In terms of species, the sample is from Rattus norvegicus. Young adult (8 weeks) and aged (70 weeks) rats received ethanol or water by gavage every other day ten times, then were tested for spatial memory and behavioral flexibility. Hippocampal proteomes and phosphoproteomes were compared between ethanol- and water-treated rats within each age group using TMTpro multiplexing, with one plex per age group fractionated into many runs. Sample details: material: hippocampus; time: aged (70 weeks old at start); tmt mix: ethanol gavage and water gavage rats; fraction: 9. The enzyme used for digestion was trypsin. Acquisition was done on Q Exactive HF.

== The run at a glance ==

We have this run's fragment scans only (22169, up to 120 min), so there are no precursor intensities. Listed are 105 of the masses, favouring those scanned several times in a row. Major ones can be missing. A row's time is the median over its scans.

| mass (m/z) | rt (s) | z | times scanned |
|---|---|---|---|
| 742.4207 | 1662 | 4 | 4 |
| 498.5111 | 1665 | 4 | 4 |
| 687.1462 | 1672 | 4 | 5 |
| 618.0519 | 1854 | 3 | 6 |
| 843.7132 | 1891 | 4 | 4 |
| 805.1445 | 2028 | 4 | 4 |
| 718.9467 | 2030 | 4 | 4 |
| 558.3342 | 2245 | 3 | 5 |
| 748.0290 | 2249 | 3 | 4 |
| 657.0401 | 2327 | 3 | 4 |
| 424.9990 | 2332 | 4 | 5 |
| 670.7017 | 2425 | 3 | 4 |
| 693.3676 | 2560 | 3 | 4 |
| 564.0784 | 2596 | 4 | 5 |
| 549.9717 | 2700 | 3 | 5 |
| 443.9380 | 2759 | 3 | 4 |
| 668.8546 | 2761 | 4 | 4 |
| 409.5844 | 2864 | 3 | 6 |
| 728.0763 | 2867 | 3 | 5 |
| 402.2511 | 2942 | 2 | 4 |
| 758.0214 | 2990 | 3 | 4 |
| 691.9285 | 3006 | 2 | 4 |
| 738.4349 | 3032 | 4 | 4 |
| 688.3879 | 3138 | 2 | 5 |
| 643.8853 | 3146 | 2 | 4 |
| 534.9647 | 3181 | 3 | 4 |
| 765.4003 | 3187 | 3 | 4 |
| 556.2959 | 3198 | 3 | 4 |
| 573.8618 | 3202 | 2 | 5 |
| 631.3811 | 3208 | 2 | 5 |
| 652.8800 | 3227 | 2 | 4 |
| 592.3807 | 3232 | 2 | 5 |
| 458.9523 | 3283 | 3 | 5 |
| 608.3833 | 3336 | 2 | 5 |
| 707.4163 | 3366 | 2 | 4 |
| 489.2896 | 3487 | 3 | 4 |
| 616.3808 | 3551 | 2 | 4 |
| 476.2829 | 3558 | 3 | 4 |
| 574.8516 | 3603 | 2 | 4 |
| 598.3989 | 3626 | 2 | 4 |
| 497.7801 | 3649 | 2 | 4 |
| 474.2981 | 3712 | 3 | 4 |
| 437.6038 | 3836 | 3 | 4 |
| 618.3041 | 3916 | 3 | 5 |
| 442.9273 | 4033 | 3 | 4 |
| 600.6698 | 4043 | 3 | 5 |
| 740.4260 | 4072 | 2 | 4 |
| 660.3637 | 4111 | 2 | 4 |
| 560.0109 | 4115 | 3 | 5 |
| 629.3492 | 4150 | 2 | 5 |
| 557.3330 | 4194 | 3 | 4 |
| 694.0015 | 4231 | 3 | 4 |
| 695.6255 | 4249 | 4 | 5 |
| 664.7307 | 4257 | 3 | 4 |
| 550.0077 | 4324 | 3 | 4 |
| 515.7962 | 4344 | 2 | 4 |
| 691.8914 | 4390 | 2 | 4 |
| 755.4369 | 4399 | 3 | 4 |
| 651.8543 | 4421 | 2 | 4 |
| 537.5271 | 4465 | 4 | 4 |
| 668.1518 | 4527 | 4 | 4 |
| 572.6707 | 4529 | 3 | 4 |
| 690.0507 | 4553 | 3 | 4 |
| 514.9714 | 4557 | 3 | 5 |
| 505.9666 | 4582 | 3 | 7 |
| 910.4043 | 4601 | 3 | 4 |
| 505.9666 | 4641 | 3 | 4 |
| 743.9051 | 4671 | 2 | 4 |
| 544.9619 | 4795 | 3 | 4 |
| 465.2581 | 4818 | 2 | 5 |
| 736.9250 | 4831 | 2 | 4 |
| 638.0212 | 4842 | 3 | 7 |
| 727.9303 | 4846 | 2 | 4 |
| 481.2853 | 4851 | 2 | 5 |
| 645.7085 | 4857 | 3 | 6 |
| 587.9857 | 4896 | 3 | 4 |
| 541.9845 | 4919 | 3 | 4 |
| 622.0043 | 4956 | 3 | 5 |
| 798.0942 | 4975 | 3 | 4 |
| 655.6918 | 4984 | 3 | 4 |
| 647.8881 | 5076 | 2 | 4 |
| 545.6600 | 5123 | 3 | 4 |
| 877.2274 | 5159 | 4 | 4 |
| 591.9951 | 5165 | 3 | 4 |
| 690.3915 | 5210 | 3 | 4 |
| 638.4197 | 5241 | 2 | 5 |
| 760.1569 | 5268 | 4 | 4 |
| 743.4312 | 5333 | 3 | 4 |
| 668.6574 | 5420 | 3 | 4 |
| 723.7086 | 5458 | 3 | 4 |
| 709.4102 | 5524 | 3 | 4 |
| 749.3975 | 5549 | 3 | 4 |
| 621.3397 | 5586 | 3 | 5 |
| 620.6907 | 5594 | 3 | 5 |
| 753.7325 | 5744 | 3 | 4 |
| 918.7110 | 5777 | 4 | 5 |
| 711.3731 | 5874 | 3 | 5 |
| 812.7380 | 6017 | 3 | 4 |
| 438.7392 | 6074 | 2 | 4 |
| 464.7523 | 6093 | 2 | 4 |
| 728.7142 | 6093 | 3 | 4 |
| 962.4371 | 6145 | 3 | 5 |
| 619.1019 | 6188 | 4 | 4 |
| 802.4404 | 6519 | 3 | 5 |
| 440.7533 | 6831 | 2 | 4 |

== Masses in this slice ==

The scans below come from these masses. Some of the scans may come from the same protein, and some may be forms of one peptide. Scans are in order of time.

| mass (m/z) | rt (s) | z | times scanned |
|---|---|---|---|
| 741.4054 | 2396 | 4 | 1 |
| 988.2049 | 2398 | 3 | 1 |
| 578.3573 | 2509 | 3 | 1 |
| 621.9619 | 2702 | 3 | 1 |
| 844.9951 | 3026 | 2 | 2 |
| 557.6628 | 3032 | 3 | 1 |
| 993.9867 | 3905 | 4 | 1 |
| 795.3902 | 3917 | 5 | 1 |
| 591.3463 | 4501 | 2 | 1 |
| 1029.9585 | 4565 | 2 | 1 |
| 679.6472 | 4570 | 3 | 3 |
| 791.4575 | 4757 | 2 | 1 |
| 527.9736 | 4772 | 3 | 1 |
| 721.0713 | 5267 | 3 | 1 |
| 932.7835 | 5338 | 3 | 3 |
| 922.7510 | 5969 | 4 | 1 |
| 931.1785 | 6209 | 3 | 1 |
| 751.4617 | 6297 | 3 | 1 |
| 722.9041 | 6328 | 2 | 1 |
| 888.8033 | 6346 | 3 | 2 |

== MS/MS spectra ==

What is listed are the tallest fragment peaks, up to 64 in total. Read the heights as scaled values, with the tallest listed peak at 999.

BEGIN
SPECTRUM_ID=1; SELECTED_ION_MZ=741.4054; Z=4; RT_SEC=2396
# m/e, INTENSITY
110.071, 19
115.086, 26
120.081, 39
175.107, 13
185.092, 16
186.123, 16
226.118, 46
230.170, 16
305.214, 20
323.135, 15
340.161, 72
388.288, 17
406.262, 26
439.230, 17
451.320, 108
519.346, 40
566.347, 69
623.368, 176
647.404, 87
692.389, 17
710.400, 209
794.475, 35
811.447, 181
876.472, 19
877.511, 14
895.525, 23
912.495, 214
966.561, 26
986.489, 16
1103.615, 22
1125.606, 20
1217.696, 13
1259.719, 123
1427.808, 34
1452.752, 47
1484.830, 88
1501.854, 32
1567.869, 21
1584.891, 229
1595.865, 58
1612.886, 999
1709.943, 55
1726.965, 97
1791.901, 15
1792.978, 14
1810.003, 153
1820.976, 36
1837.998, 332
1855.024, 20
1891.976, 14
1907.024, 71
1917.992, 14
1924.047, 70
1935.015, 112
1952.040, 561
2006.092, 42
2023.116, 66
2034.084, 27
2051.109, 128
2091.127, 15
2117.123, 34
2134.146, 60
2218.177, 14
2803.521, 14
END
Labelled peaks:
451.320: y(1) +K[+304.2071]
566.347: y(2) +D
623.368: y(3) +G
710.400: y(4) +S
811.447: y(5) +T
912.495: y(6) +T
1125.606: y(8) +NV
406.262: b(1) +[+304.2071]-T
519.346: b(2) +L
647.404: b(3) +Q
794.475: b(4) +F
895.525: b(5) +T
966.561: b(6) +A
1103.615: b(7) +H
1259.719: b(8) +R
1427.808: b(10) +PA
1484.830: b(11) +G
1612.886: b(12) +Q
1709.943: b(13) +P
1837.998: b(14) +Q
1952.040: b(15) +N
2051.109: b(16) +V
692.389: y(4)-H2O
877.511: b(5)-H2O
1595.865: b(12)-NH3
1820.976: b(14)-NH3
1935.015: b(15)-NH3
2034.084: b(16)-NH3
2134.146: b(17)-H2O
1584.891: a(12)
1810.003: a(14)
1924.047: a(15)
2023.116: a(16)
226.118: QP internal
340.161: PQN internal
439.230: PQNV internal
110.071: Imm-H
120.081: Imm-F
305.214: cleaved tag
Likeliest peptide: [+304.2071]-TLQFTAHRPAGQPQNVTTSGDK[+304.2071] (confidence 0.99)
From: ADP-ribosylation factor GTPase-activating protein 1 (Arfgap1, Q62848)

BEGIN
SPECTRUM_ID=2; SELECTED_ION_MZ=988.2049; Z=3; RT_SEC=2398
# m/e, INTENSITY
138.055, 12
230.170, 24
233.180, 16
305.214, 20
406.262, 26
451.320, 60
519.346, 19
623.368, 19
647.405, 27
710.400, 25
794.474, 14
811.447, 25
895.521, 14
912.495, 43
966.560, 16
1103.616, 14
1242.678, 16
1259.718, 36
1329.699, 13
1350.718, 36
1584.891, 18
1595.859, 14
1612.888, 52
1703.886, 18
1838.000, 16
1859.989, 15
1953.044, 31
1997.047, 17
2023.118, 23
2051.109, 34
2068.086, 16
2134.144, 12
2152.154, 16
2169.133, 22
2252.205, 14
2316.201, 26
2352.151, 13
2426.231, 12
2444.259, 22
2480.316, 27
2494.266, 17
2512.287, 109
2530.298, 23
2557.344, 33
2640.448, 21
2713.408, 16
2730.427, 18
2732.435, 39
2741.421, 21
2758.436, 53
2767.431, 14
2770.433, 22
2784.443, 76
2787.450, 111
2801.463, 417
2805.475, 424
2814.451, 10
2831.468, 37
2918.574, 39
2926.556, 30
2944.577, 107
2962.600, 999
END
The same neutral mass as scan 1, in a different charge state and at about the same time. The peaks in common include scan 1's b(12), b(14), b(16), y(1), y(3), y(4), y(5) and y(6).
Labelled peaks:
451.320: y(1) +K[+304.2071]
623.368: y(3) +GD
710.400: y(4) +S
811.447: y(5) +T
912.495: y(6) +T
1350.718: y(10)
1703.886: y(14)
1859.989: y(15) +R
1997.047: y(16) +H
2068.086: y(17) +A
2169.133: y(18) +T
2316.201: y(19) +F
2444.259: y(20) +Q
2557.344: y(21) +L
406.262: b(1) +[+304.2071]-T
519.346: b(2) +L
647.405: b(3) +Q
794.474: b(4) +F
895.521: b(5) +T
966.560: b(6) +A
1103.616: b(7) +H
1259.718: b(8) +R
1612.888: b(12)
1838.000: b(14) +PQ
2051.109: b(16) +NV
2152.154: b(17) +T
2512.287: b(21)
2426.231: y(20)-H2O
1595.859: b(12)-NH3
2134.144: b(17)-H2O
2494.266: b(21)-H2O
1584.891: a(12)
2023.118: a(16)
2962.600: precursor
305.214: cleaved tag
Likeliest peptide: [+304.2071]-TLQFTAHRPAGQPQNVTTSGDK[+304.2071] (confidence 0.99)
From: ADP-ribosylation factor GTPase-activating protein 1 (Arfgap1, Q62848)

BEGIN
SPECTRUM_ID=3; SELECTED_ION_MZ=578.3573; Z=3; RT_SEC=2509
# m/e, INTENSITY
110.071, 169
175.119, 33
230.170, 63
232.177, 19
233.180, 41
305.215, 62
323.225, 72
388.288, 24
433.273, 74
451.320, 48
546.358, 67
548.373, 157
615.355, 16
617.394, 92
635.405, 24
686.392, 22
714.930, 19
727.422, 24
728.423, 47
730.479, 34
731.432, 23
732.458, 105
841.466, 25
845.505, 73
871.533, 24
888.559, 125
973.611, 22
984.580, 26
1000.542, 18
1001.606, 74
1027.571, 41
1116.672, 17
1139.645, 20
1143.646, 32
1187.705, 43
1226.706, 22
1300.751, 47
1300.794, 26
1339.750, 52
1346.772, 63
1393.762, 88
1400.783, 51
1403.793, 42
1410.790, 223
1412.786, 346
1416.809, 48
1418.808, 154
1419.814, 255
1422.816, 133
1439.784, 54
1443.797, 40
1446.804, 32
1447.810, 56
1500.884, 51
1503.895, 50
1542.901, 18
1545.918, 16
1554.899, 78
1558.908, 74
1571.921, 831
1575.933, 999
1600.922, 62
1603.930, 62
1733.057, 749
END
Labelled peaks:
451.320: y(1) +K[+304.2071]
548.373: y(2) +P
635.405: y(3) +S
732.458: y(4) +P
888.559: y(5) +R
1116.672: y(7) +ID
1187.705: y(8) +A
1300.794: y(9) +L
433.273: b(1) +[+304.2071]-Q
546.358: b(2) +L
617.394: b(3) +A
730.479: b(4) +I
845.505: b(5) +D
1001.606: b(6) +R
871.533: y(5)-NH3
984.580: b(6)-NH3
973.611: a(6)
1733.057: precursor
305.215: cleaved tag
Likeliest peptide: [+304.2071]-QLAIDRPSPK[+304.2071] (confidence 0.99)
From: Alpha-tubulin N-acetyltransferase 1 (Atat1, Q6MG11)

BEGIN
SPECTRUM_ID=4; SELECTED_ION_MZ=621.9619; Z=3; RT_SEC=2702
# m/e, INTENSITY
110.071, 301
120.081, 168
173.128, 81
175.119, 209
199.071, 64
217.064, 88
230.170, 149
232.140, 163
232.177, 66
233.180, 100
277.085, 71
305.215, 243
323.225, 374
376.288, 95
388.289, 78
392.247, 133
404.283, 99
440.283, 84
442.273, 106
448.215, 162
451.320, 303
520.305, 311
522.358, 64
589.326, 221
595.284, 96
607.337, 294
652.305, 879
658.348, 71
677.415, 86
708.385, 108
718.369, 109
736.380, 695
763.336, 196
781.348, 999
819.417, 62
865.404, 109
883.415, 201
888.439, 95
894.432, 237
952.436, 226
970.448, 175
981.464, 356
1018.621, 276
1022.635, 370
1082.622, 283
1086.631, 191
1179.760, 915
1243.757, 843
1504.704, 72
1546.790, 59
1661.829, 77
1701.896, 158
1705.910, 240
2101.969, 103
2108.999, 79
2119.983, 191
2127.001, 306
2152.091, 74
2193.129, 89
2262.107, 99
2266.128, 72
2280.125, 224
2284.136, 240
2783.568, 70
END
Labelled peaks:
175.119: y(1) +R
232.140: y(2) +G
448.215: y(4) +SE
595.284: y(5) +F
652.305: y(6) +G
781.348: y(7) +E
894.432: y(8) +L
981.464: y(9) +S
392.247: b(1) +[+304.2071]-S
520.305: b(2) +Q
607.337: b(3) +S
736.380: b(4) +E
883.415: b(5) +M[+15.9949]
970.448: b(6) +S
763.336: y(7)-H2O
589.326: b(3)-H2O
718.369: b(4)-H2O
819.417: b(5)-CH4SO
865.404: b(5)-H2O
952.436: b(6)-H2O
708.385: a(4)
277.085: EM[+15.9949] internal
120.081: Imm-F
305.215: cleaved tag
Likeliest peptide: [+304.2071]-SQSEM[+15.9949]SLEGFSEGR (confidence 0.99)
From: Diacylglycerol lipase-alpha (Dagla, Q5YLM1)

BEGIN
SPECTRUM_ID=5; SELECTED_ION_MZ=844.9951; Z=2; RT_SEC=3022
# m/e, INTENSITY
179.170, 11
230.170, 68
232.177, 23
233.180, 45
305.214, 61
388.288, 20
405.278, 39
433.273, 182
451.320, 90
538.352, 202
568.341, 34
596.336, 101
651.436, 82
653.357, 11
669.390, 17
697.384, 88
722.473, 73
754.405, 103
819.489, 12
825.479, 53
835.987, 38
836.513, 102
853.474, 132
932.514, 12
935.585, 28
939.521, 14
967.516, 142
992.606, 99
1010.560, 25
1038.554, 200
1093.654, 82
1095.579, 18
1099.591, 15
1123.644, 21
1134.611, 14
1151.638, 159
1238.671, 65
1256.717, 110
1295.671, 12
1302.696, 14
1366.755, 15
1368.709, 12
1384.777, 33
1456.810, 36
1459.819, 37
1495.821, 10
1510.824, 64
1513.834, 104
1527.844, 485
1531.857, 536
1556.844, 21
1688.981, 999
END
Labelled peaks:
451.320: y(1) +K[+304.2071]
538.352: y(2) +S
651.436: y(3) +I
722.473: y(4) +A
836.513: y(5) +N
935.585: y(6) +V
992.606: y(7) +G
1093.654: y(8) +T
1256.717: y(9) +Y
433.273: b(1) +[+304.2071]-Q
596.336: b(2) +Y
697.384: b(3) +T
754.405: b(4) +G
853.474: b(5) +V
967.516: b(6) +N
1038.554: b(7) +A
1151.638: b(8) +I
1238.671: b(9) +S
819.489: y(5)-NH3
1134.611: b(8)-NH3
405.278: a(1)
568.341: a(2)
669.390: a(3)
825.479: a(5)
939.521: a(6)
1010.560: a(7)
1123.644: a(8)
835.987: precursor-H2O^2
1688.981: precursor
305.214: cleaved tag
Likeliest peptide: [+304.2071]-QYTGVNAISK[+304.2071] (confidence 0.99)
From: Actin-related protein 3 (Actr3, Q4V7C7)

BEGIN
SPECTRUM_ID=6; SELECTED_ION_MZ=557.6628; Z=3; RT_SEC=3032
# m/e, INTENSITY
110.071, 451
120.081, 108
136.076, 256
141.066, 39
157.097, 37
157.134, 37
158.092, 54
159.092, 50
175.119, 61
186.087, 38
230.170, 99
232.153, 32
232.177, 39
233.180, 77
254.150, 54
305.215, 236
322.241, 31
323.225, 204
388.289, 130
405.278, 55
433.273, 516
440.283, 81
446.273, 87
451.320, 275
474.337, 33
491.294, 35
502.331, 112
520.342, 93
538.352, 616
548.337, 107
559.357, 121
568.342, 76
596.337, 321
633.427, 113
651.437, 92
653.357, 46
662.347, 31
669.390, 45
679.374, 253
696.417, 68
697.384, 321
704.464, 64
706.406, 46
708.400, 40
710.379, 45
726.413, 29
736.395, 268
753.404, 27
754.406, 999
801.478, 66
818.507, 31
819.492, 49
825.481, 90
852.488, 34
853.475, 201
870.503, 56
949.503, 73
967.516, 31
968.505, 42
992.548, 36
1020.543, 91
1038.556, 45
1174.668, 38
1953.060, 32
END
Labelled peaks:
451.320: y(1) +K[+304.2071]
520.342: y(2) +S[-18.0106]
633.427: y(3) +I
704.464: y(4) +A
818.507: y(5) +N
433.273: b(1) +[+304.2071]-Q
596.337: b(2) +Y
697.384: b(3) +T
754.406: b(4) +G
853.475: b(5) +V
967.516: b(6) +N
1038.556: b(7) +A
502.331: y(2)-H2O
801.478: y(5)-NH3
679.374: b(3)-H2O
736.395: b(4)-H2O
949.503: b(6)-H2O
1020.543: b(7)-H2O
405.278: a(1)
568.342: a(2)
669.390: a(3)
726.413: a(4)
825.481: a(5)
157.097: GV internal
158.092: NA-CO internal
186.087: NA internal
254.150: AIS[-18.0106] internal
136.076: Imm-Y
305.215: cleaved tag
Likeliest peptide: [+304.2071]-QYTGVNAIS[-18.0106]K[+304.2071] (confidence 0.45)
From: Actin-related protein 3 (Actr3, Q4V7C7), if the peptide is right

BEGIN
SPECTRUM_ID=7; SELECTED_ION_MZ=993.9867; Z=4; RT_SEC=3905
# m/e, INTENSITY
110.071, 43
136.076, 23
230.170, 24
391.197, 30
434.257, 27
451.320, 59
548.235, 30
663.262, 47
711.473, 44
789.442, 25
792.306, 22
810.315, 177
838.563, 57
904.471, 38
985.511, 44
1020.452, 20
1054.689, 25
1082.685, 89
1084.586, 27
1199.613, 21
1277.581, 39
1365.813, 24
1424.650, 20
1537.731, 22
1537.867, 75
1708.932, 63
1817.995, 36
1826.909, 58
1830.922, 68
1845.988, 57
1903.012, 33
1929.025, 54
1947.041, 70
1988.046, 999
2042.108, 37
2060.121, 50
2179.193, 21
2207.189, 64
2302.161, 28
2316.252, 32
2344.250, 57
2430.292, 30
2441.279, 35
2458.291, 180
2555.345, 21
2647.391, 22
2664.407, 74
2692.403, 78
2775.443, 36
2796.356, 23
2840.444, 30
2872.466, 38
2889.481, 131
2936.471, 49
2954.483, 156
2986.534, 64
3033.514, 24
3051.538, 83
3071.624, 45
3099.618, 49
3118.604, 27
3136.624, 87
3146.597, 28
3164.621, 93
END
Labelled peaks:
810.315: y(7)
1020.452: y(9) +PL
838.563: b(2) +[+304.2071]-TK[+304.2071]
1082.685: b(4) +PF
1365.813: b(6) +PW
1537.867: b(8) +GD
1708.932: b(10) +GN
1845.988: b(11) +H
1947.041: b(12) +T
2060.121: b(13) +L
2207.189: b(14) +F
2344.250: b(15) +H
2458.291: b(16) +N
2555.345: b(17) +P
2692.403: b(18) +H
792.306: y(7)-H2O
1929.025: b(12)-H2O
2042.108: b(13)-H2O
2441.279: b(16)-NH3
2775.443: b(19)-CH4SO
2889.481: b(20)-CH4SO
2936.471: b(20)-NH3
2986.534: b(21)-CH4SO
3033.514: b(21)-NH3
3099.618: b(22)-CH4SO
3146.597: b(22)-NH3
1054.689: a(4)
1817.995: a(11)
2179.193: a(14)
2316.252: a(15)
2430.292: a(16)
2664.407: a(18)
548.235: PTGYE internal
663.262: PTGYED internal
110.071: Imm-H
136.076: Imm-Y
Likeliest peptide: [+304.2071]-TK[+304.2071]PFPWGDGNHTLFHNPHM[+15.9949]NPLPTGYEDE (confidence 0.99)
From: Cytochrome c oxidase subunit 6A1, mitochondrial (Cox6a1, P10818)

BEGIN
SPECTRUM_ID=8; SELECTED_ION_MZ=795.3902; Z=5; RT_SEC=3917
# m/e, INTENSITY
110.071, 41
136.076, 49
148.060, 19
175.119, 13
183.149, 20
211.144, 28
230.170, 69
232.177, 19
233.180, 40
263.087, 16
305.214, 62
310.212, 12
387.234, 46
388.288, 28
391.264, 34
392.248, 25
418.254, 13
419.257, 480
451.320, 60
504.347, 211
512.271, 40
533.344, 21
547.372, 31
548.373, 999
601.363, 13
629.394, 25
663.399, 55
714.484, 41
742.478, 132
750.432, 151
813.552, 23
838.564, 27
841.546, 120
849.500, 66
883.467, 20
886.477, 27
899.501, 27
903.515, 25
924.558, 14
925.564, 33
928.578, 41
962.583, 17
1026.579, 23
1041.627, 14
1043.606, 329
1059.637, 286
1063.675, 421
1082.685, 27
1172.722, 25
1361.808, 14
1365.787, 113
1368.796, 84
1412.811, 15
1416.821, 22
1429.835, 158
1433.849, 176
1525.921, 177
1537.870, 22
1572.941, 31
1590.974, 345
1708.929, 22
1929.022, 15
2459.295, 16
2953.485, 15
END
Same neutral mass as scan 7, at another charge and at about the same time. The peaks in common include that scan's b(2), b(4), b(8) and b(10).
Labelled peaks:
148.060: y(1) +E
263.087: y(2) +D
838.564: b(2) +[+304.2071]-TK[+304.2071]
1082.685: b(4) +PF
1537.870: b(8)
1708.929: b(10) +GN
2953.485: b(20)
1929.022: b(12)-H2O
110.071: Imm-H
136.076: Imm-Y
305.214: cleaved tag
Likeliest peptide: [+304.2071]-TK[+304.2071]PFPWGDGNHTLFHNPHM[+15.9949]NPLPTGYEDE (confidence 0.90)
From: Cytochrome c oxidase subunit 6A1, mitochondrial (Cox6a1, P10818)

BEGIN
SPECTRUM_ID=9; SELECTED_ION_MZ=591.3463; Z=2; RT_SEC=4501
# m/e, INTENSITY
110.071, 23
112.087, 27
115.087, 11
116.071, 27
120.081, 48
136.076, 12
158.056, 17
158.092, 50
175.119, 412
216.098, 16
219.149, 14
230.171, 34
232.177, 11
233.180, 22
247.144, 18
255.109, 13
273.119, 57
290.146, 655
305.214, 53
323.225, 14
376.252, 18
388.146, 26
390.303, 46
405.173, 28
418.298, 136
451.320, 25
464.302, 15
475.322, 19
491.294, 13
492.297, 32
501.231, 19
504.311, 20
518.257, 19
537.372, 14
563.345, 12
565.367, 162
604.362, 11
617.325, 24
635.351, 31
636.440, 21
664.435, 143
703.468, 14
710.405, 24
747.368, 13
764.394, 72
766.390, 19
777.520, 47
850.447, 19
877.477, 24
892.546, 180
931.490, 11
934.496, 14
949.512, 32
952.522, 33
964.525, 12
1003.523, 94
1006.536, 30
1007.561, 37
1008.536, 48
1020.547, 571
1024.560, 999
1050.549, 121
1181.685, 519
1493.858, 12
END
Labelled peaks:
175.119: y(1) +R
290.146: y(2) +D
405.173: y(3) +D
518.257: y(4) +L
617.325: y(5) +V
764.394: y(6) +F
418.298: b(1) +[+304.2071]-L
565.367: b(2) +F
664.435: b(3) +V
777.520: b(4) +L
892.546: b(5) +D
158.092: y(1)-NH3
273.119: y(2)-NH3
388.146: y(3)-NH3
501.231: y(4)-NH3
747.368: y(6)-NH3
390.303: a(1)
537.372: a(2)
636.440: a(3)
1181.685: precursor
219.149: FV-CO internal
247.144: FV internal
112.087: Imm-R-NH3
120.081: Imm-F
305.214: cleaved tag
Likeliest peptide: [+304.2071]-LFVLDDR (confidence 0.99)
From: Alpha-tubulin N-acetyltransferase 1 (Atat1, Q6MG11)

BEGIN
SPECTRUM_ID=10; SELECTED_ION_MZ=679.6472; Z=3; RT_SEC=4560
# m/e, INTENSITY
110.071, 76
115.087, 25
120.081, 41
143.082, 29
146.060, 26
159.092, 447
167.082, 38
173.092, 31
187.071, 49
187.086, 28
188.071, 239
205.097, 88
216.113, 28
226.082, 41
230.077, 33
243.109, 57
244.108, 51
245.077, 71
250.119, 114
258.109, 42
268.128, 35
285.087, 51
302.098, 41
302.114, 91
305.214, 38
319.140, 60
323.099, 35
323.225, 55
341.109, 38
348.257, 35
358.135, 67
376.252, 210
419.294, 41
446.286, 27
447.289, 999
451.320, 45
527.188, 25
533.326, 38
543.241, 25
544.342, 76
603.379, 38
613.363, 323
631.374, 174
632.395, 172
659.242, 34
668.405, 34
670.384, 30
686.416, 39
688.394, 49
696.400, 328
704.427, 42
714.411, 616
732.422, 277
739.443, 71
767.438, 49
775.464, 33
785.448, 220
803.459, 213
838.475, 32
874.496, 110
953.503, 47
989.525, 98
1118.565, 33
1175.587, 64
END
Labelled peaks:
205.097: y(1) +W
319.140: y(2) +N
376.252: b(1) +[+304.2071]-A
447.289: b(2) +A
544.342: b(3) +P
631.374: b(4) +S
732.422: b(5) +T
803.459: b(6) +A
874.496: b(7) +A
989.525: b(8) +D
1118.565: b(9) +E
1175.587: b(10) +G
187.086: y(1)-H2O
302.114: y(2)-NH3
659.242: y(5)-NH3
613.363: b(4)-H2O
714.411: b(5)-H2O
785.448: b(6)-H2O
348.257: a(1)
419.294: a(2)
603.379: a(4)
704.427: a(5)
775.464: a(6)
115.087: AA-CO internal
143.082: AA internal
173.092: TA internal
187.071: AD internal
216.113: GW-CO internal
230.077: DN internal
243.109: NQ internal
244.108: GW internal
245.077: DE internal
258.109: AAD internal
302.098: DEG internal
358.135: DNQ internal
543.241: PSTAAD internal
159.092: Imm-W
305.214: cleaved tag
Likeliest peptide: [+304.2071]-AAPSTAADEGWDNQNW (confidence 0.99)
From: ADP-ribosylation factor GTPase-activating protein 1 (Arfgap1, Q62848)

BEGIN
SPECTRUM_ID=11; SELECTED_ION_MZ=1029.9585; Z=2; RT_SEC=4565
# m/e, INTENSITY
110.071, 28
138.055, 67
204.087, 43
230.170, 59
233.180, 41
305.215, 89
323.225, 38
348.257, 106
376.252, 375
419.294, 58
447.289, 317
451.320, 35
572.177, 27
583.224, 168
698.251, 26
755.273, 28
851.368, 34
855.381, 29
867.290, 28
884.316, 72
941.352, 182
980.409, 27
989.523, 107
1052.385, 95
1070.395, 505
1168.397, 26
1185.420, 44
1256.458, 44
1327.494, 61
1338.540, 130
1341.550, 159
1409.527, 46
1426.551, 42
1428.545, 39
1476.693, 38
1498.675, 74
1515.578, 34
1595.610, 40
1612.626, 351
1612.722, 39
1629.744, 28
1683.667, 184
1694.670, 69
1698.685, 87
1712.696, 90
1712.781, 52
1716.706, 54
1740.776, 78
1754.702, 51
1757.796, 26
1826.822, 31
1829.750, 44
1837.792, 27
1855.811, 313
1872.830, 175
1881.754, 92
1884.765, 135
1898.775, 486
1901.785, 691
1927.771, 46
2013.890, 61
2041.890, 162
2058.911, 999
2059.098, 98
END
Against scan 10, the neutral mass is about 21.98 Da heavier. Shared peaks include that scan's b(1), b(2) and b(8).
Labelled peaks:
698.251: y(5)
941.352: y(7) +GW
1070.395: y(8) +E
1185.420: y(9) +D
1256.458: y(10) +A
1327.494: y(11) +A
1428.545: y(12) +T
1515.578: y(13) +S
1612.626: y(14) +P
1683.667: y(15) +A
376.252: b(1) +[+304.2071]-A
447.289: b(2) +A
989.523: b(8)
1498.675: b(12)
1612.722: b(13) +N
1740.776: b(14) +Q
1052.385: y(8)-H2O
1168.397: y(9)-NH3
1595.610: y(14)-NH3
1837.792: b(15)-NH3
348.257: a(1)
419.294: a(2)
1712.781: a(14)
2058.911: precursor
305.215: cleaved tag
Likeliest peptide: [+304.2071]-AAPSTAADEGWDNQNW and a sodium ion in place of a proton (+21.982 Da), position not fixed by the fragments (confidence 0.90)
From: ADP-ribosylation factor GTPase-activating protein 1 (Arfgap1, Q62848)

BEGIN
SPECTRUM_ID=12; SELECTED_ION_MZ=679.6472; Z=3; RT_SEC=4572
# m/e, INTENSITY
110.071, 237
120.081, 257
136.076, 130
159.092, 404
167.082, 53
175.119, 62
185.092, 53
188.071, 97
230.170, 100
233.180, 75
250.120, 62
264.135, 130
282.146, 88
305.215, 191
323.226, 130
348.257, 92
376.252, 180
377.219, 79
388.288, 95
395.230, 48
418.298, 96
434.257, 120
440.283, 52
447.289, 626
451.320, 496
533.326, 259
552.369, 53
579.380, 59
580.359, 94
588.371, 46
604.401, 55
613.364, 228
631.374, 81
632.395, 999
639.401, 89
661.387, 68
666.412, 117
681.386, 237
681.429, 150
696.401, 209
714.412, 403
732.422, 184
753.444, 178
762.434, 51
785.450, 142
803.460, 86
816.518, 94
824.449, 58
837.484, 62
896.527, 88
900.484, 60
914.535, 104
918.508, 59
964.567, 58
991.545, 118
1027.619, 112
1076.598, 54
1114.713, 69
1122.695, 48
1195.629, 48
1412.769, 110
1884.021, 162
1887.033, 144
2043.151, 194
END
The same precursor as scan 10 and at about the same time. Recurring here: scan 10's b(1), b(2), b(4), b(5) and b(6).
Labelled peaks:
376.252: b(1) +[+304.2071]-A
447.289: b(2) +A
631.374: b(4) +PS
732.422: b(5) +T
803.460: b(6) +A
613.364: b(4)-H2O
714.412: b(5)-H2O
785.450: b(6)-H2O
348.257: a(1)
159.092: Imm-W
305.215: cleaved tag
Likeliest peptide: [+304.2071]-AAPSTAADEGWDNQNW (confidence 0.90)
From: ADP-ribosylation factor GTPase-activating protein 1 (Arfgap1, Q62848)

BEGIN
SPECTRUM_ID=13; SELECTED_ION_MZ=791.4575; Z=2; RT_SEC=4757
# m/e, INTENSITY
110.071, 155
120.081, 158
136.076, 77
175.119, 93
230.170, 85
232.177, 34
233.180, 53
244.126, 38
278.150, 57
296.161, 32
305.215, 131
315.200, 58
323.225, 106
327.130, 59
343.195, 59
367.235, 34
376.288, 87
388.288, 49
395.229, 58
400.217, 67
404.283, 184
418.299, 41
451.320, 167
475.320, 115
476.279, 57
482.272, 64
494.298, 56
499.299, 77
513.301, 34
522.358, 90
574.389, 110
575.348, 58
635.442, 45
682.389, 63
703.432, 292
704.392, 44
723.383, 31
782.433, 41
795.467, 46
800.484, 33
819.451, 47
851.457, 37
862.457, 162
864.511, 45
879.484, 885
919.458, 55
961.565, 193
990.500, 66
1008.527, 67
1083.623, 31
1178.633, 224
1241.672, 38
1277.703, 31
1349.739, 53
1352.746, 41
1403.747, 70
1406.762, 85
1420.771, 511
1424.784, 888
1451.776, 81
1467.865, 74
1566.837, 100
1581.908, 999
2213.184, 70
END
Labelled peaks:
175.119: y(1) +R
499.299: y(4) +PLN
343.195: y(5)^2 +W
782.433: y(6) +P
879.484: y(7) +P
1008.527: y(8) +E
1178.633: y(10) +AV
404.283: b(1) +[+304.2071]-V
475.320: b(2) +A
574.389: b(3) +V
703.432: b(4) +E
800.484: b(5) +P
1083.623: b(7) +PW
482.272: y(4)-NH3
862.457: y(7)-NH3
376.288: a(1)
1581.908: precursor
305.215: cleaved tag
Likeliest peptide: [+304.2071]-VAVEPPWPLNR (confidence 0.99)
From: Alpha-tubulin N-acetyltransferase 1 (Atat1, Q6MG11)

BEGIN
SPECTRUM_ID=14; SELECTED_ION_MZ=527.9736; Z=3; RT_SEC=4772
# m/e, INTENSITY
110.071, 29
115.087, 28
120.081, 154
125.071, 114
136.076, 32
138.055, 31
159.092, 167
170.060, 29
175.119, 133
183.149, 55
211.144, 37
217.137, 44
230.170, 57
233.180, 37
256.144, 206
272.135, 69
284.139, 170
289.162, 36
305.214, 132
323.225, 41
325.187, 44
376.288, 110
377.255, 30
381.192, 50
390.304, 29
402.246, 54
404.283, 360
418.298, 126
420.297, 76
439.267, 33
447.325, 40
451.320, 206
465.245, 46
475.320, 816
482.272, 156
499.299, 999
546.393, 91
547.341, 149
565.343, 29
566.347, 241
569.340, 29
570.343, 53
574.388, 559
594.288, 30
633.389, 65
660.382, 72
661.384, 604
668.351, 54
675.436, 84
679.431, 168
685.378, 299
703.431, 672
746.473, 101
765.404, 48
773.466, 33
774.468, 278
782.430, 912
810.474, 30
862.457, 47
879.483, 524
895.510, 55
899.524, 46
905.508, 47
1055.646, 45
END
Same neutral mass as scan 13, in a different charge state and at about the same time. The peaks in common include scan 13's b(1), b(2), b(3), b(4), y(1), y(4), y(6) and y(7).
Labelled peaks:
175.119: y(1) +R
289.162: y(2) +N
402.246: y(3) +L
499.299: y(4) +P
685.378: y(5) +W
782.430: y(6) +P
879.483: y(7) +P
404.283: b(1) +[+304.2071]-V
475.320: b(2) +A
574.388: b(3) +V
703.431: b(4) +E
272.135: y(2)-NH3
482.272: y(4)-NH3
668.351: y(5)-NH3
765.404: y(6)-NH3
862.457: y(7)-NH3
376.288: a(1)
447.325: a(2)
546.393: a(3)
675.436: a(4)
183.149: PL-CO internal
211.144: PL internal
256.144: PW-CO internal
284.139: PW internal
325.187: PLN internal
381.192: PPW internal
159.092: Imm-W
305.214: cleaved tag
Likeliest peptide: [+304.2071]-VAVEPPWPLNR (confidence 0.99)
From: Alpha-tubulin N-acetyltransferase 1 (Atat1, Q6MG11)
Likely also present: [+304.2071]-LENLMLDK[+304.2071] [z=3] - y(1) 451.320, b(2) 547.341, y(2) 566.347, b(3) 661.384, y(3) 679.431, b(4) 774.468, y(4) 810.474, b(5) 905.508

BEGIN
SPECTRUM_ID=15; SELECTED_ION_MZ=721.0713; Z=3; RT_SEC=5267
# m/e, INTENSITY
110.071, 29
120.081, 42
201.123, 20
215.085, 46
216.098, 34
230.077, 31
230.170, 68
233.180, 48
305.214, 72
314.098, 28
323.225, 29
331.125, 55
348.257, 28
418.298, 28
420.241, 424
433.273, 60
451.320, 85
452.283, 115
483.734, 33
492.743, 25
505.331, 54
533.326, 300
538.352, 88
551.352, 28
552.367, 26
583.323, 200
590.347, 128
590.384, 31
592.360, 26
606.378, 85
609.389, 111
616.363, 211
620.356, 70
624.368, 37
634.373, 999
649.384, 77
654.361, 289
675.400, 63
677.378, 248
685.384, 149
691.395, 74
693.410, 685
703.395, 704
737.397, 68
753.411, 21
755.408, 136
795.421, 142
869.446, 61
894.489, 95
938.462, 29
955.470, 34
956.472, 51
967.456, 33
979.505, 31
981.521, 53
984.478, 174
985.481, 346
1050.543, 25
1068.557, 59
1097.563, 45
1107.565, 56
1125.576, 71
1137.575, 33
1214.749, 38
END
Labelled peaks:
451.320: y(1) +K[+304.2071]
538.352: y(2) +S
609.389: y(3) +A
418.298: b(1) +[+304.2071]-I
795.421: b(4) +FDD
894.489: b(5) +V
981.521: b(6) +S
1068.557: b(7) +S
1125.576: b(8) +G
592.360: y(3)-NH3
1050.543: b(7)-H2O
1107.565: b(8)-H2O
120.081: Imm-F
305.214: cleaved tag
Likeliest peptide: [+304.2071]-IFDDVSSGVSQLASK[+304.2071] (confidence 0.98)
From: ADP-ribosylation factor GTPase-activating protein 1 (Arfgap1, Q62848)

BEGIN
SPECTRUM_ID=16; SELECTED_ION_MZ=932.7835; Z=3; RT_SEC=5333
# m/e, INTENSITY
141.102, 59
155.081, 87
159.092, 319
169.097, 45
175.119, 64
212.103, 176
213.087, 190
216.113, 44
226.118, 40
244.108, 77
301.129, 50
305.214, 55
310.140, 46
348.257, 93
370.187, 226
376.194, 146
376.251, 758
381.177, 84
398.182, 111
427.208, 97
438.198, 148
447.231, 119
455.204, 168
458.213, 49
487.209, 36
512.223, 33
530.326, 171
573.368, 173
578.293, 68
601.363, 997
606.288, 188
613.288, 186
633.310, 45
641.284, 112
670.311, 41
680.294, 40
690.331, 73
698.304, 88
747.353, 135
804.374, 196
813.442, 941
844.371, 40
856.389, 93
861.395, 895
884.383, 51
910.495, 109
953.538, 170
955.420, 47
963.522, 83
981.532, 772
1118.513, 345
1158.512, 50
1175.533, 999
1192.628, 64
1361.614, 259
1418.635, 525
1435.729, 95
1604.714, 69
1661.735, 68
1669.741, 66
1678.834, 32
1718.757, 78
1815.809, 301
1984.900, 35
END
Labelled peaks:
175.119: y(1) +R
376.194: y(4) +GGS
447.231: y(5) +A
633.310: y(6) +W
690.331: y(7) +G
747.353: y(8) +G
804.374: y(9) +G
861.395: y(10) +G
1118.513: y(12) +WA
1175.533: y(13) +G
1361.614: y(14) +W
1418.635: y(15) +G
1604.714: y(16) +W
1661.735: y(17) +G
1718.757: y(18) +G
1815.809: y(19) +P
376.251: b(1) +[+304.2071]-A
530.326: b(3) +PG
601.363: b(4) +A
813.442: b(6) +PD
910.495: b(7) +P
981.532: b(8) +A
1192.628: b(11) +PGG
1435.729: b(13) +WG
1678.834: b(15) +WG
844.371: y(10)-NH3
1158.512: y(13)-NH3
963.522: b(8)-H2O
348.257: a(1)
573.368: a(4)
953.538: a(8)
141.102: AP-CO internal
155.081: PG internal
169.097: AP internal
212.103: PGG internal
213.087: PD internal
216.113: GW-CO internal
226.118: PGA internal
244.108: GW internal
301.129: GGW internal
310.140: PDP internal
381.177: APDP internal
398.182: PGGW internal
438.198: PGAPD internal
455.204: PGGWG internal
487.209: GWGW internal
641.284: PGGWGW internal
159.092: Imm-W
305.214: cleaved tag
Likeliest peptide: [+304.2071]-APGAPDPAPGGWGWGWAGGGGWAGGSR (confidence 0.99)
From: Hyaluronan and proteoglycan link protein 4 (Hapln4, A0ABK0LGA2)

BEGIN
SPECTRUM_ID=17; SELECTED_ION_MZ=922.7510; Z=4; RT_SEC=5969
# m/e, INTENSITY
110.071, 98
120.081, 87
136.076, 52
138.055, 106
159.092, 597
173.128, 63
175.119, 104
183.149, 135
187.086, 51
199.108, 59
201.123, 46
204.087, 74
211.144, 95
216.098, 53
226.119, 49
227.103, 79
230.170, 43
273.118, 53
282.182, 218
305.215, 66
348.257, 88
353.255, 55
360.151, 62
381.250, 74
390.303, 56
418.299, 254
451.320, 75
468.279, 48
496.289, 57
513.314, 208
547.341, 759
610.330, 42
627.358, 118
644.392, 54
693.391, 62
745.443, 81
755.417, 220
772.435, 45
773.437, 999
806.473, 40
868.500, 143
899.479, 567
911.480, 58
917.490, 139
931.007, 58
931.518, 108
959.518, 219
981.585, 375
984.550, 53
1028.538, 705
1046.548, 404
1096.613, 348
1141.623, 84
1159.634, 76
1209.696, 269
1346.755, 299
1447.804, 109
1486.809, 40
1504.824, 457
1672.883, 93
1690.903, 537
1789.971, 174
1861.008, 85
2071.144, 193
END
Labelled peaks:
175.119: y(1) +R
513.314: y(4) +PQI
627.358: y(5) +N
755.417: y(6) +Q
868.500: y(7) +I
981.585: y(8) +L
1096.613: y(9) +D
1209.696: y(10) +L
1346.755: y(11) +H
1447.804: y(12) +T
1504.824: y(13) +G
1690.903: y(14) +W
1789.971: y(15) +V
1861.008: y(16) +A
931.007: y(16)^2
2071.144: y(18) +PI
418.299: b(1) +[+304.2071]-I
547.341: b(2) +E
644.392: b(3) +P
773.437: b(4) +E
959.518: b(5) +W
1046.548: b(6) +S
1159.634: b(7) +I
496.289: y(4)-NH3
610.330: y(5)-NH3
1486.809: y(13)-H2O
1672.883: y(14)-H2O
1028.538: b(6)-H2O
1141.623: b(7)-H2O
390.303: a(1)
745.443: a(4)
931.518: a(5)
173.128: SI-CO internal
183.149: PI-CO internal
199.108: TP internal
201.123: SI internal
211.144: PI internal
216.098: NT internal
226.119: PQ internal
227.103: EP internal
273.118: GNT internal
282.182: PIA internal
360.151: SGNT internal
381.250: PIAV internal
110.071: Imm-H
159.092: Imm-W
305.215: cleaved tag
Likeliest peptide: [+304.2071]-IEPEWSIVSGNTPIAVWGTHLDLIQNPQIR (confidence 0.99)
From: Plexin-A4 (Plxna4, D3ZES7)

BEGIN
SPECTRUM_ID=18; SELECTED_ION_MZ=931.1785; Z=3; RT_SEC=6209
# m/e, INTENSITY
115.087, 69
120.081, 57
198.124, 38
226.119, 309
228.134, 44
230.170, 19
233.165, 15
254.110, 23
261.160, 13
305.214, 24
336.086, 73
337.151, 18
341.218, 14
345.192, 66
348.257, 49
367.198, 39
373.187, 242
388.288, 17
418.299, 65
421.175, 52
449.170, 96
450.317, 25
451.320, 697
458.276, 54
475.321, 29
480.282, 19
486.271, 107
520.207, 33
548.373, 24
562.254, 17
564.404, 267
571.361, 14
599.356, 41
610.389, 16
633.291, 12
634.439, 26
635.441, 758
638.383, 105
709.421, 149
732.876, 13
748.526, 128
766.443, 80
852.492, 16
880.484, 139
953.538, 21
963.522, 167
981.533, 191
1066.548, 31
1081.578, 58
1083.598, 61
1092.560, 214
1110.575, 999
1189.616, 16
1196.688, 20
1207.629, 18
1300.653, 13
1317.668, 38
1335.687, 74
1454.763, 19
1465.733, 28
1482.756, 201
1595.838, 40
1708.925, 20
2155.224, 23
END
Labelled peaks:
451.320: y(1) +K[+304.2071]
564.404: y(2) +I
635.441: y(3) +A
748.526: y(4) +I
1083.598: y(7) +PSC[+47.9847]
1196.688: y(8) +I
418.299: b(1) +[+304.2071]-L
475.321: b(2) +G
638.383: b(3) +Y
709.421: b(4) +A
766.443: b(5) +G
880.484: b(6) +N
981.533: b(7) +T
1110.575: b(8) +E
1207.629: b(9) +P
1335.687: b(10) +Q
1482.756: b(11) +F
1595.838: b(12) +I
1708.925: b(13) +I
963.522: b(7)-H2O
1092.560: b(8)-H2O
1189.616: b(9)-H2O
1317.668: b(10)-H2O
1465.733: b(11)-NH3
610.389: a(3)
852.492: a(6)
953.538: a(7)
1454.763: a(11)
198.124: PQ-CO internal
226.119: PQ internal
233.165: FI-CO internal
261.160: FI internal
336.086: PSC[+47.9847] internal
373.187: PQF internal
449.170: IPSC[+47.9847] internal
486.271: PQFI internal
520.207: PSC[+47.9847]IA internal
599.356: PQFII internal
633.291: PSC[+47.9847]IAI internal
120.081: Imm-F
305.214: cleaved tag
Likeliest peptide: [+304.2071]-LGYAGNTEPQFIIPSC[+47.9847]IAIK[+304.2071] (confidence 0.85)
From: Actin-related protein 3 (Actr3, Q4V7C7)

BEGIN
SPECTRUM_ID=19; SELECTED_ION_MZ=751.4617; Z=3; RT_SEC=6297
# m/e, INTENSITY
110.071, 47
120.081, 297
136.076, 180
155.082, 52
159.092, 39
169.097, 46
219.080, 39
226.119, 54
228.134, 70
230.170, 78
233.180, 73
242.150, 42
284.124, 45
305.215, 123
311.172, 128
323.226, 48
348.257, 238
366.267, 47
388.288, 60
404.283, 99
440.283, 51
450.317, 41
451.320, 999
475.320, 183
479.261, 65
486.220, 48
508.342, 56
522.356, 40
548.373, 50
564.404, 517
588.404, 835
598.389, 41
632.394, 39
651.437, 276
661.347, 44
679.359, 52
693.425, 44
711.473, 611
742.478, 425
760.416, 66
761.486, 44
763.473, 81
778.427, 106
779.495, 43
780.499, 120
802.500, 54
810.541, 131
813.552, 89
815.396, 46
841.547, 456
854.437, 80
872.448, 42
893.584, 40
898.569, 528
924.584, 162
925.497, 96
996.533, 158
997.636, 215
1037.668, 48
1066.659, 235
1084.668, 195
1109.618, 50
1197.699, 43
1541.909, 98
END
Labelled peaks:
451.320: y(1) +K[+304.2071]
564.404: y(2) +L
711.473: y(3) +F
810.541: y(4) +V
924.584: y(5) +N
1037.668: y(6) +L
404.283: b(1) +[+304.2071]-V
475.320: b(2) +A
588.404: b(3) +L
742.478: b(5) +PG
841.547: b(6) +V
898.569: b(7) +G
997.636: b(8) +V
1084.668: b(9) +S
1541.909: b(13)
1066.659: b(9)-H2O
1197.699: b(10)-H2O
813.552: a(6)
155.082: PG internal
219.080: SM internal
228.134: LN internal
311.172: PGVG internal
120.081: Imm-F
305.215: cleaved tag
Likeliest peptide: [+304.2071]-VALPGVGVSMLNVFLK[+304.2071] (confidence 0.99)
From: Cytochrome c oxidase subunit 6A1, mitochondrial (Cox6a1, P10818)

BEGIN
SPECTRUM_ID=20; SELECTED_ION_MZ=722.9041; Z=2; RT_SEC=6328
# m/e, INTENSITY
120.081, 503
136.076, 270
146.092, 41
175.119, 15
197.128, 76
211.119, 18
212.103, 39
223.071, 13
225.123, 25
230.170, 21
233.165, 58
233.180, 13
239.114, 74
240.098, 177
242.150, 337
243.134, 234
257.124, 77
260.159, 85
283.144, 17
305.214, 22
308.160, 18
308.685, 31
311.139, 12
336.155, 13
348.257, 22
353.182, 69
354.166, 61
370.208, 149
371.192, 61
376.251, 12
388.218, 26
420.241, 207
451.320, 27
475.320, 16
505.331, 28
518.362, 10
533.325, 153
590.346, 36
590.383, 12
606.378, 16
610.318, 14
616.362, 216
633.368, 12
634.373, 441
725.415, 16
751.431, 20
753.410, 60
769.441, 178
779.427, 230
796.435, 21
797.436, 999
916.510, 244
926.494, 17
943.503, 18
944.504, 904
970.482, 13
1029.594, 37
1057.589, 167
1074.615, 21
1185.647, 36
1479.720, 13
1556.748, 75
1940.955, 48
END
Labelled peaks:
260.159: y(2) +QL
388.218: y(3) +Q
420.241: b(1) +[+304.2071]-D
533.325: b(2) +I
634.373: b(3) +T
797.436: b(4) +Y
944.504: b(5) +F
1057.589: b(6) +I
1185.647: b(7) +Q
242.150: y(2)-H2O
243.134: y(2)-NH3
370.208: y(3)-H2O
371.192: y(3)-NH3
616.362: b(3)-H2O
779.427: b(4)-H2O
926.494: b(5)-H2O
505.331: a(2)
606.378: a(3)
769.441: a(4)
916.510: a(5)
1029.594: a(6)
257.124: QQ internal
283.144: YF-CO internal
311.139: YF internal
120.081: Imm-F
136.076: Imm-Y
305.214: cleaved tag
Likeliest peptide: [+304.2071]-DITYFIQQL (confidence 0.99)
From: Actin-related protein 3 (Actr3, Q4V7C7)

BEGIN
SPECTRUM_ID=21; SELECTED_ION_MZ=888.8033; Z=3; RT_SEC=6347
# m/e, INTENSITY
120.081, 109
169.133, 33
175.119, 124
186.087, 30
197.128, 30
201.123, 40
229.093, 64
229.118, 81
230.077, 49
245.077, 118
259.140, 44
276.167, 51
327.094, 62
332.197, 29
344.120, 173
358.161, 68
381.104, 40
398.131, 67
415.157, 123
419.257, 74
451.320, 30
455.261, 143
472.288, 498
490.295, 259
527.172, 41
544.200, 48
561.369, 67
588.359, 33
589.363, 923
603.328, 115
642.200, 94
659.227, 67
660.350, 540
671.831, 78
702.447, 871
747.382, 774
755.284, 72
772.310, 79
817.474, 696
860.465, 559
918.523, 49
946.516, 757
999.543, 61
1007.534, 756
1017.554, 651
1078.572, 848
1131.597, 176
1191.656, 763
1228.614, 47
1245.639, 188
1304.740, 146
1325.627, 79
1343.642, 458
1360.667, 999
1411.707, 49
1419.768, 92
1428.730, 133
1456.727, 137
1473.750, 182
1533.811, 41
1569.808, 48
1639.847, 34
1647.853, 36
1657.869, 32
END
Labelled peaks:
175.119: y(1) +R
276.167: y(2) +T
472.288: y(4) +PV
603.328: y(5) +M
660.350: y(6) +G
747.382: y(7) +S
860.465: y(8) +L
1007.534: y(9) +F
1078.572: y(10) +A
1191.656: y(11) +L
1304.740: y(12) +I
1419.768: y(13) +D
1533.811: y(14) +N
1647.853: y(15) +N
419.257: b(1) +[+304.2071]-N
490.295: b(2) +A
589.363: b(3) +V
702.447: b(4) +L
817.474: b(5) +D
946.516: b(6) +E
1017.554: b(7) +A
1131.597: b(8) +N
1245.639: b(9) +N
1360.667: b(10) +D
1473.750: b(11) +I
1657.869: b(13) +LA
259.140: y(2)-NH3
455.261: y(4)-NH3
999.543: b(7)-H2O
1228.614: b(9)-NH3
1343.642: b(10)-NH3
1456.727: b(11)-NH3
1569.808: b(12)-NH3
1639.847: b(13)-H2O
561.369: a(3)
918.523: a(6)
169.133: PV-CO internal
186.087: AN internal
197.128: PV internal
201.123: LS internal
229.093: NN internal
229.118: LD internal
230.077: ND internal
245.077: DE internal
332.197: LAF internal
344.120: NND internal
358.161: LDE internal
415.157: ANND internal
120.081: Imm-F
Likeliest peptide: [+304.2071]-NAVLDEANNDILAFLSGMPVTR (confidence 0.99)
From: Diacylglycerol lipase-alpha (Dagla, Q5YLM1)

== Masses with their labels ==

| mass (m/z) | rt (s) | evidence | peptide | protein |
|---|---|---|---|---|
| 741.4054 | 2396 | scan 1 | [+304.2071]-TLQFTAHRPAGQPQNVTTSGDK[+304.2071] | Arfgap1 |
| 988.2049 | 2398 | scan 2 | [+304.2071]-TLQFTAHRPAGQPQNVTTSGDK[+304.2071] | Arfgap1 |
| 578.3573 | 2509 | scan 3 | [+304.2071]-QLAIDRPSPK[+304.2071] | Atat1 |
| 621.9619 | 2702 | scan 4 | [+304.2071]-SQSEM[+15.9949]SLEGFSEGR | Dagla |
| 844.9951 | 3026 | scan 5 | [+304.2071]-QYTGVNAISK[+304.2071] | Actr3 |
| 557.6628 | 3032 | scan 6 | [+304.2071]-QYTGVNAIS[-18.0106]K[+304.2071] (only a guess) | Actr3, if the peptide is right |
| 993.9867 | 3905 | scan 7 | [+304.2071]-TK[+304.2071]PFPWGDGNHTLFHNPHM[+15.9949]NPLPTGYEDE | Cox6a1 |
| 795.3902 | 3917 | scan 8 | [+304.2071]-TK[+304.2071]PFPWGDGNHTLFHNPHM[+15.9949]NPLPTGYEDE | Cox6a1 |
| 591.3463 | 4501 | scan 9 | [+304.2071]-LFVLDDR | Atat1 |
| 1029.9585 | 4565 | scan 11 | [+304.2071]-AAPSTAADEGWDNQNW with a sodium ion in place of a proton (+21.982 Da) (unlocalised) | Arfgap1 |
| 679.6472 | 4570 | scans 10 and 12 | [+304.2071]-AAPSTAADEGWDNQNW | Arfgap1 |
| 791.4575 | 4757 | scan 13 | [+304.2071]-VAVEPPWPLNR | Atat1 |
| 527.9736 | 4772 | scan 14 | [+304.2071]-VAVEPPWPLNR | Atat1 |
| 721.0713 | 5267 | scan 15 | [+304.2071]-IFDDVSSGVSQLASK[+304.2071] | Arfgap1 |
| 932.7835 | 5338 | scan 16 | [+304.2071]-APGAPDPAPGGWGWGWAGGGGWAGGSR | Hapln4 |
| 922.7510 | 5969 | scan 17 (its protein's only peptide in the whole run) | [+304.2071]-IEPEWSIVSGNTPIAVWGTHLDLIQNPQIR | Plxna4 (rests on one peptide) |
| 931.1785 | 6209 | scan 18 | [+304.2071]-LGYAGNTEPQFIIPSC[+47.9847]IAIK[+304.2071] | Actr3 |
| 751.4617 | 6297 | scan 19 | [+304.2071]-VALPGVGVSMLNVFLK[+304.2071] | Cox6a1 |
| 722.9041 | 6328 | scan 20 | [+304.2071]-DITYFIQQL | Actr3 |
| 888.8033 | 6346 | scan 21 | [+304.2071]-NAVLDEANNDILAFLSGMPVTR | Dagla |

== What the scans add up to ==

- Scans 1, 2, 10, 11, 12 and 15: 3 peptides of ADP-ribosylation factor GTPase-activating protein 1 (Arfgap1, Q62848). These scans cover residues 141-162, 264-278 and 400-415 of its 415 residues.
- Scans 3, 9, 13 and 14: 3 peptides of Alpha-tubulin N-acetyltransferase 1 (Atat1, Q6MG11). These scans cover residues 104-110, 153-162 and 245-255 of its 421 residues.
- Scans 4 and 21: 2 peptides of Diacylglycerol lipase-alpha (Dagla, Q5YLM1). These scans cover residues 252-273 and 728-741 of its 1044 residues.
- Scans 5, 18 and 20: 3 peptides of Actin-related protein 3 (Actr3, Q4V7C7). These scans cover residues 19-38, 199-207 and 255-264 of its 418 residues. Scan 6 may belong here too.
- Scans 7, 8 and 19: 2 peptides of Cytochrome c oxidase subunit 6A1, mitochondrial (Cox6a1, P10818). These scans cover residues 47-62 and 83-111 of its 111 residues.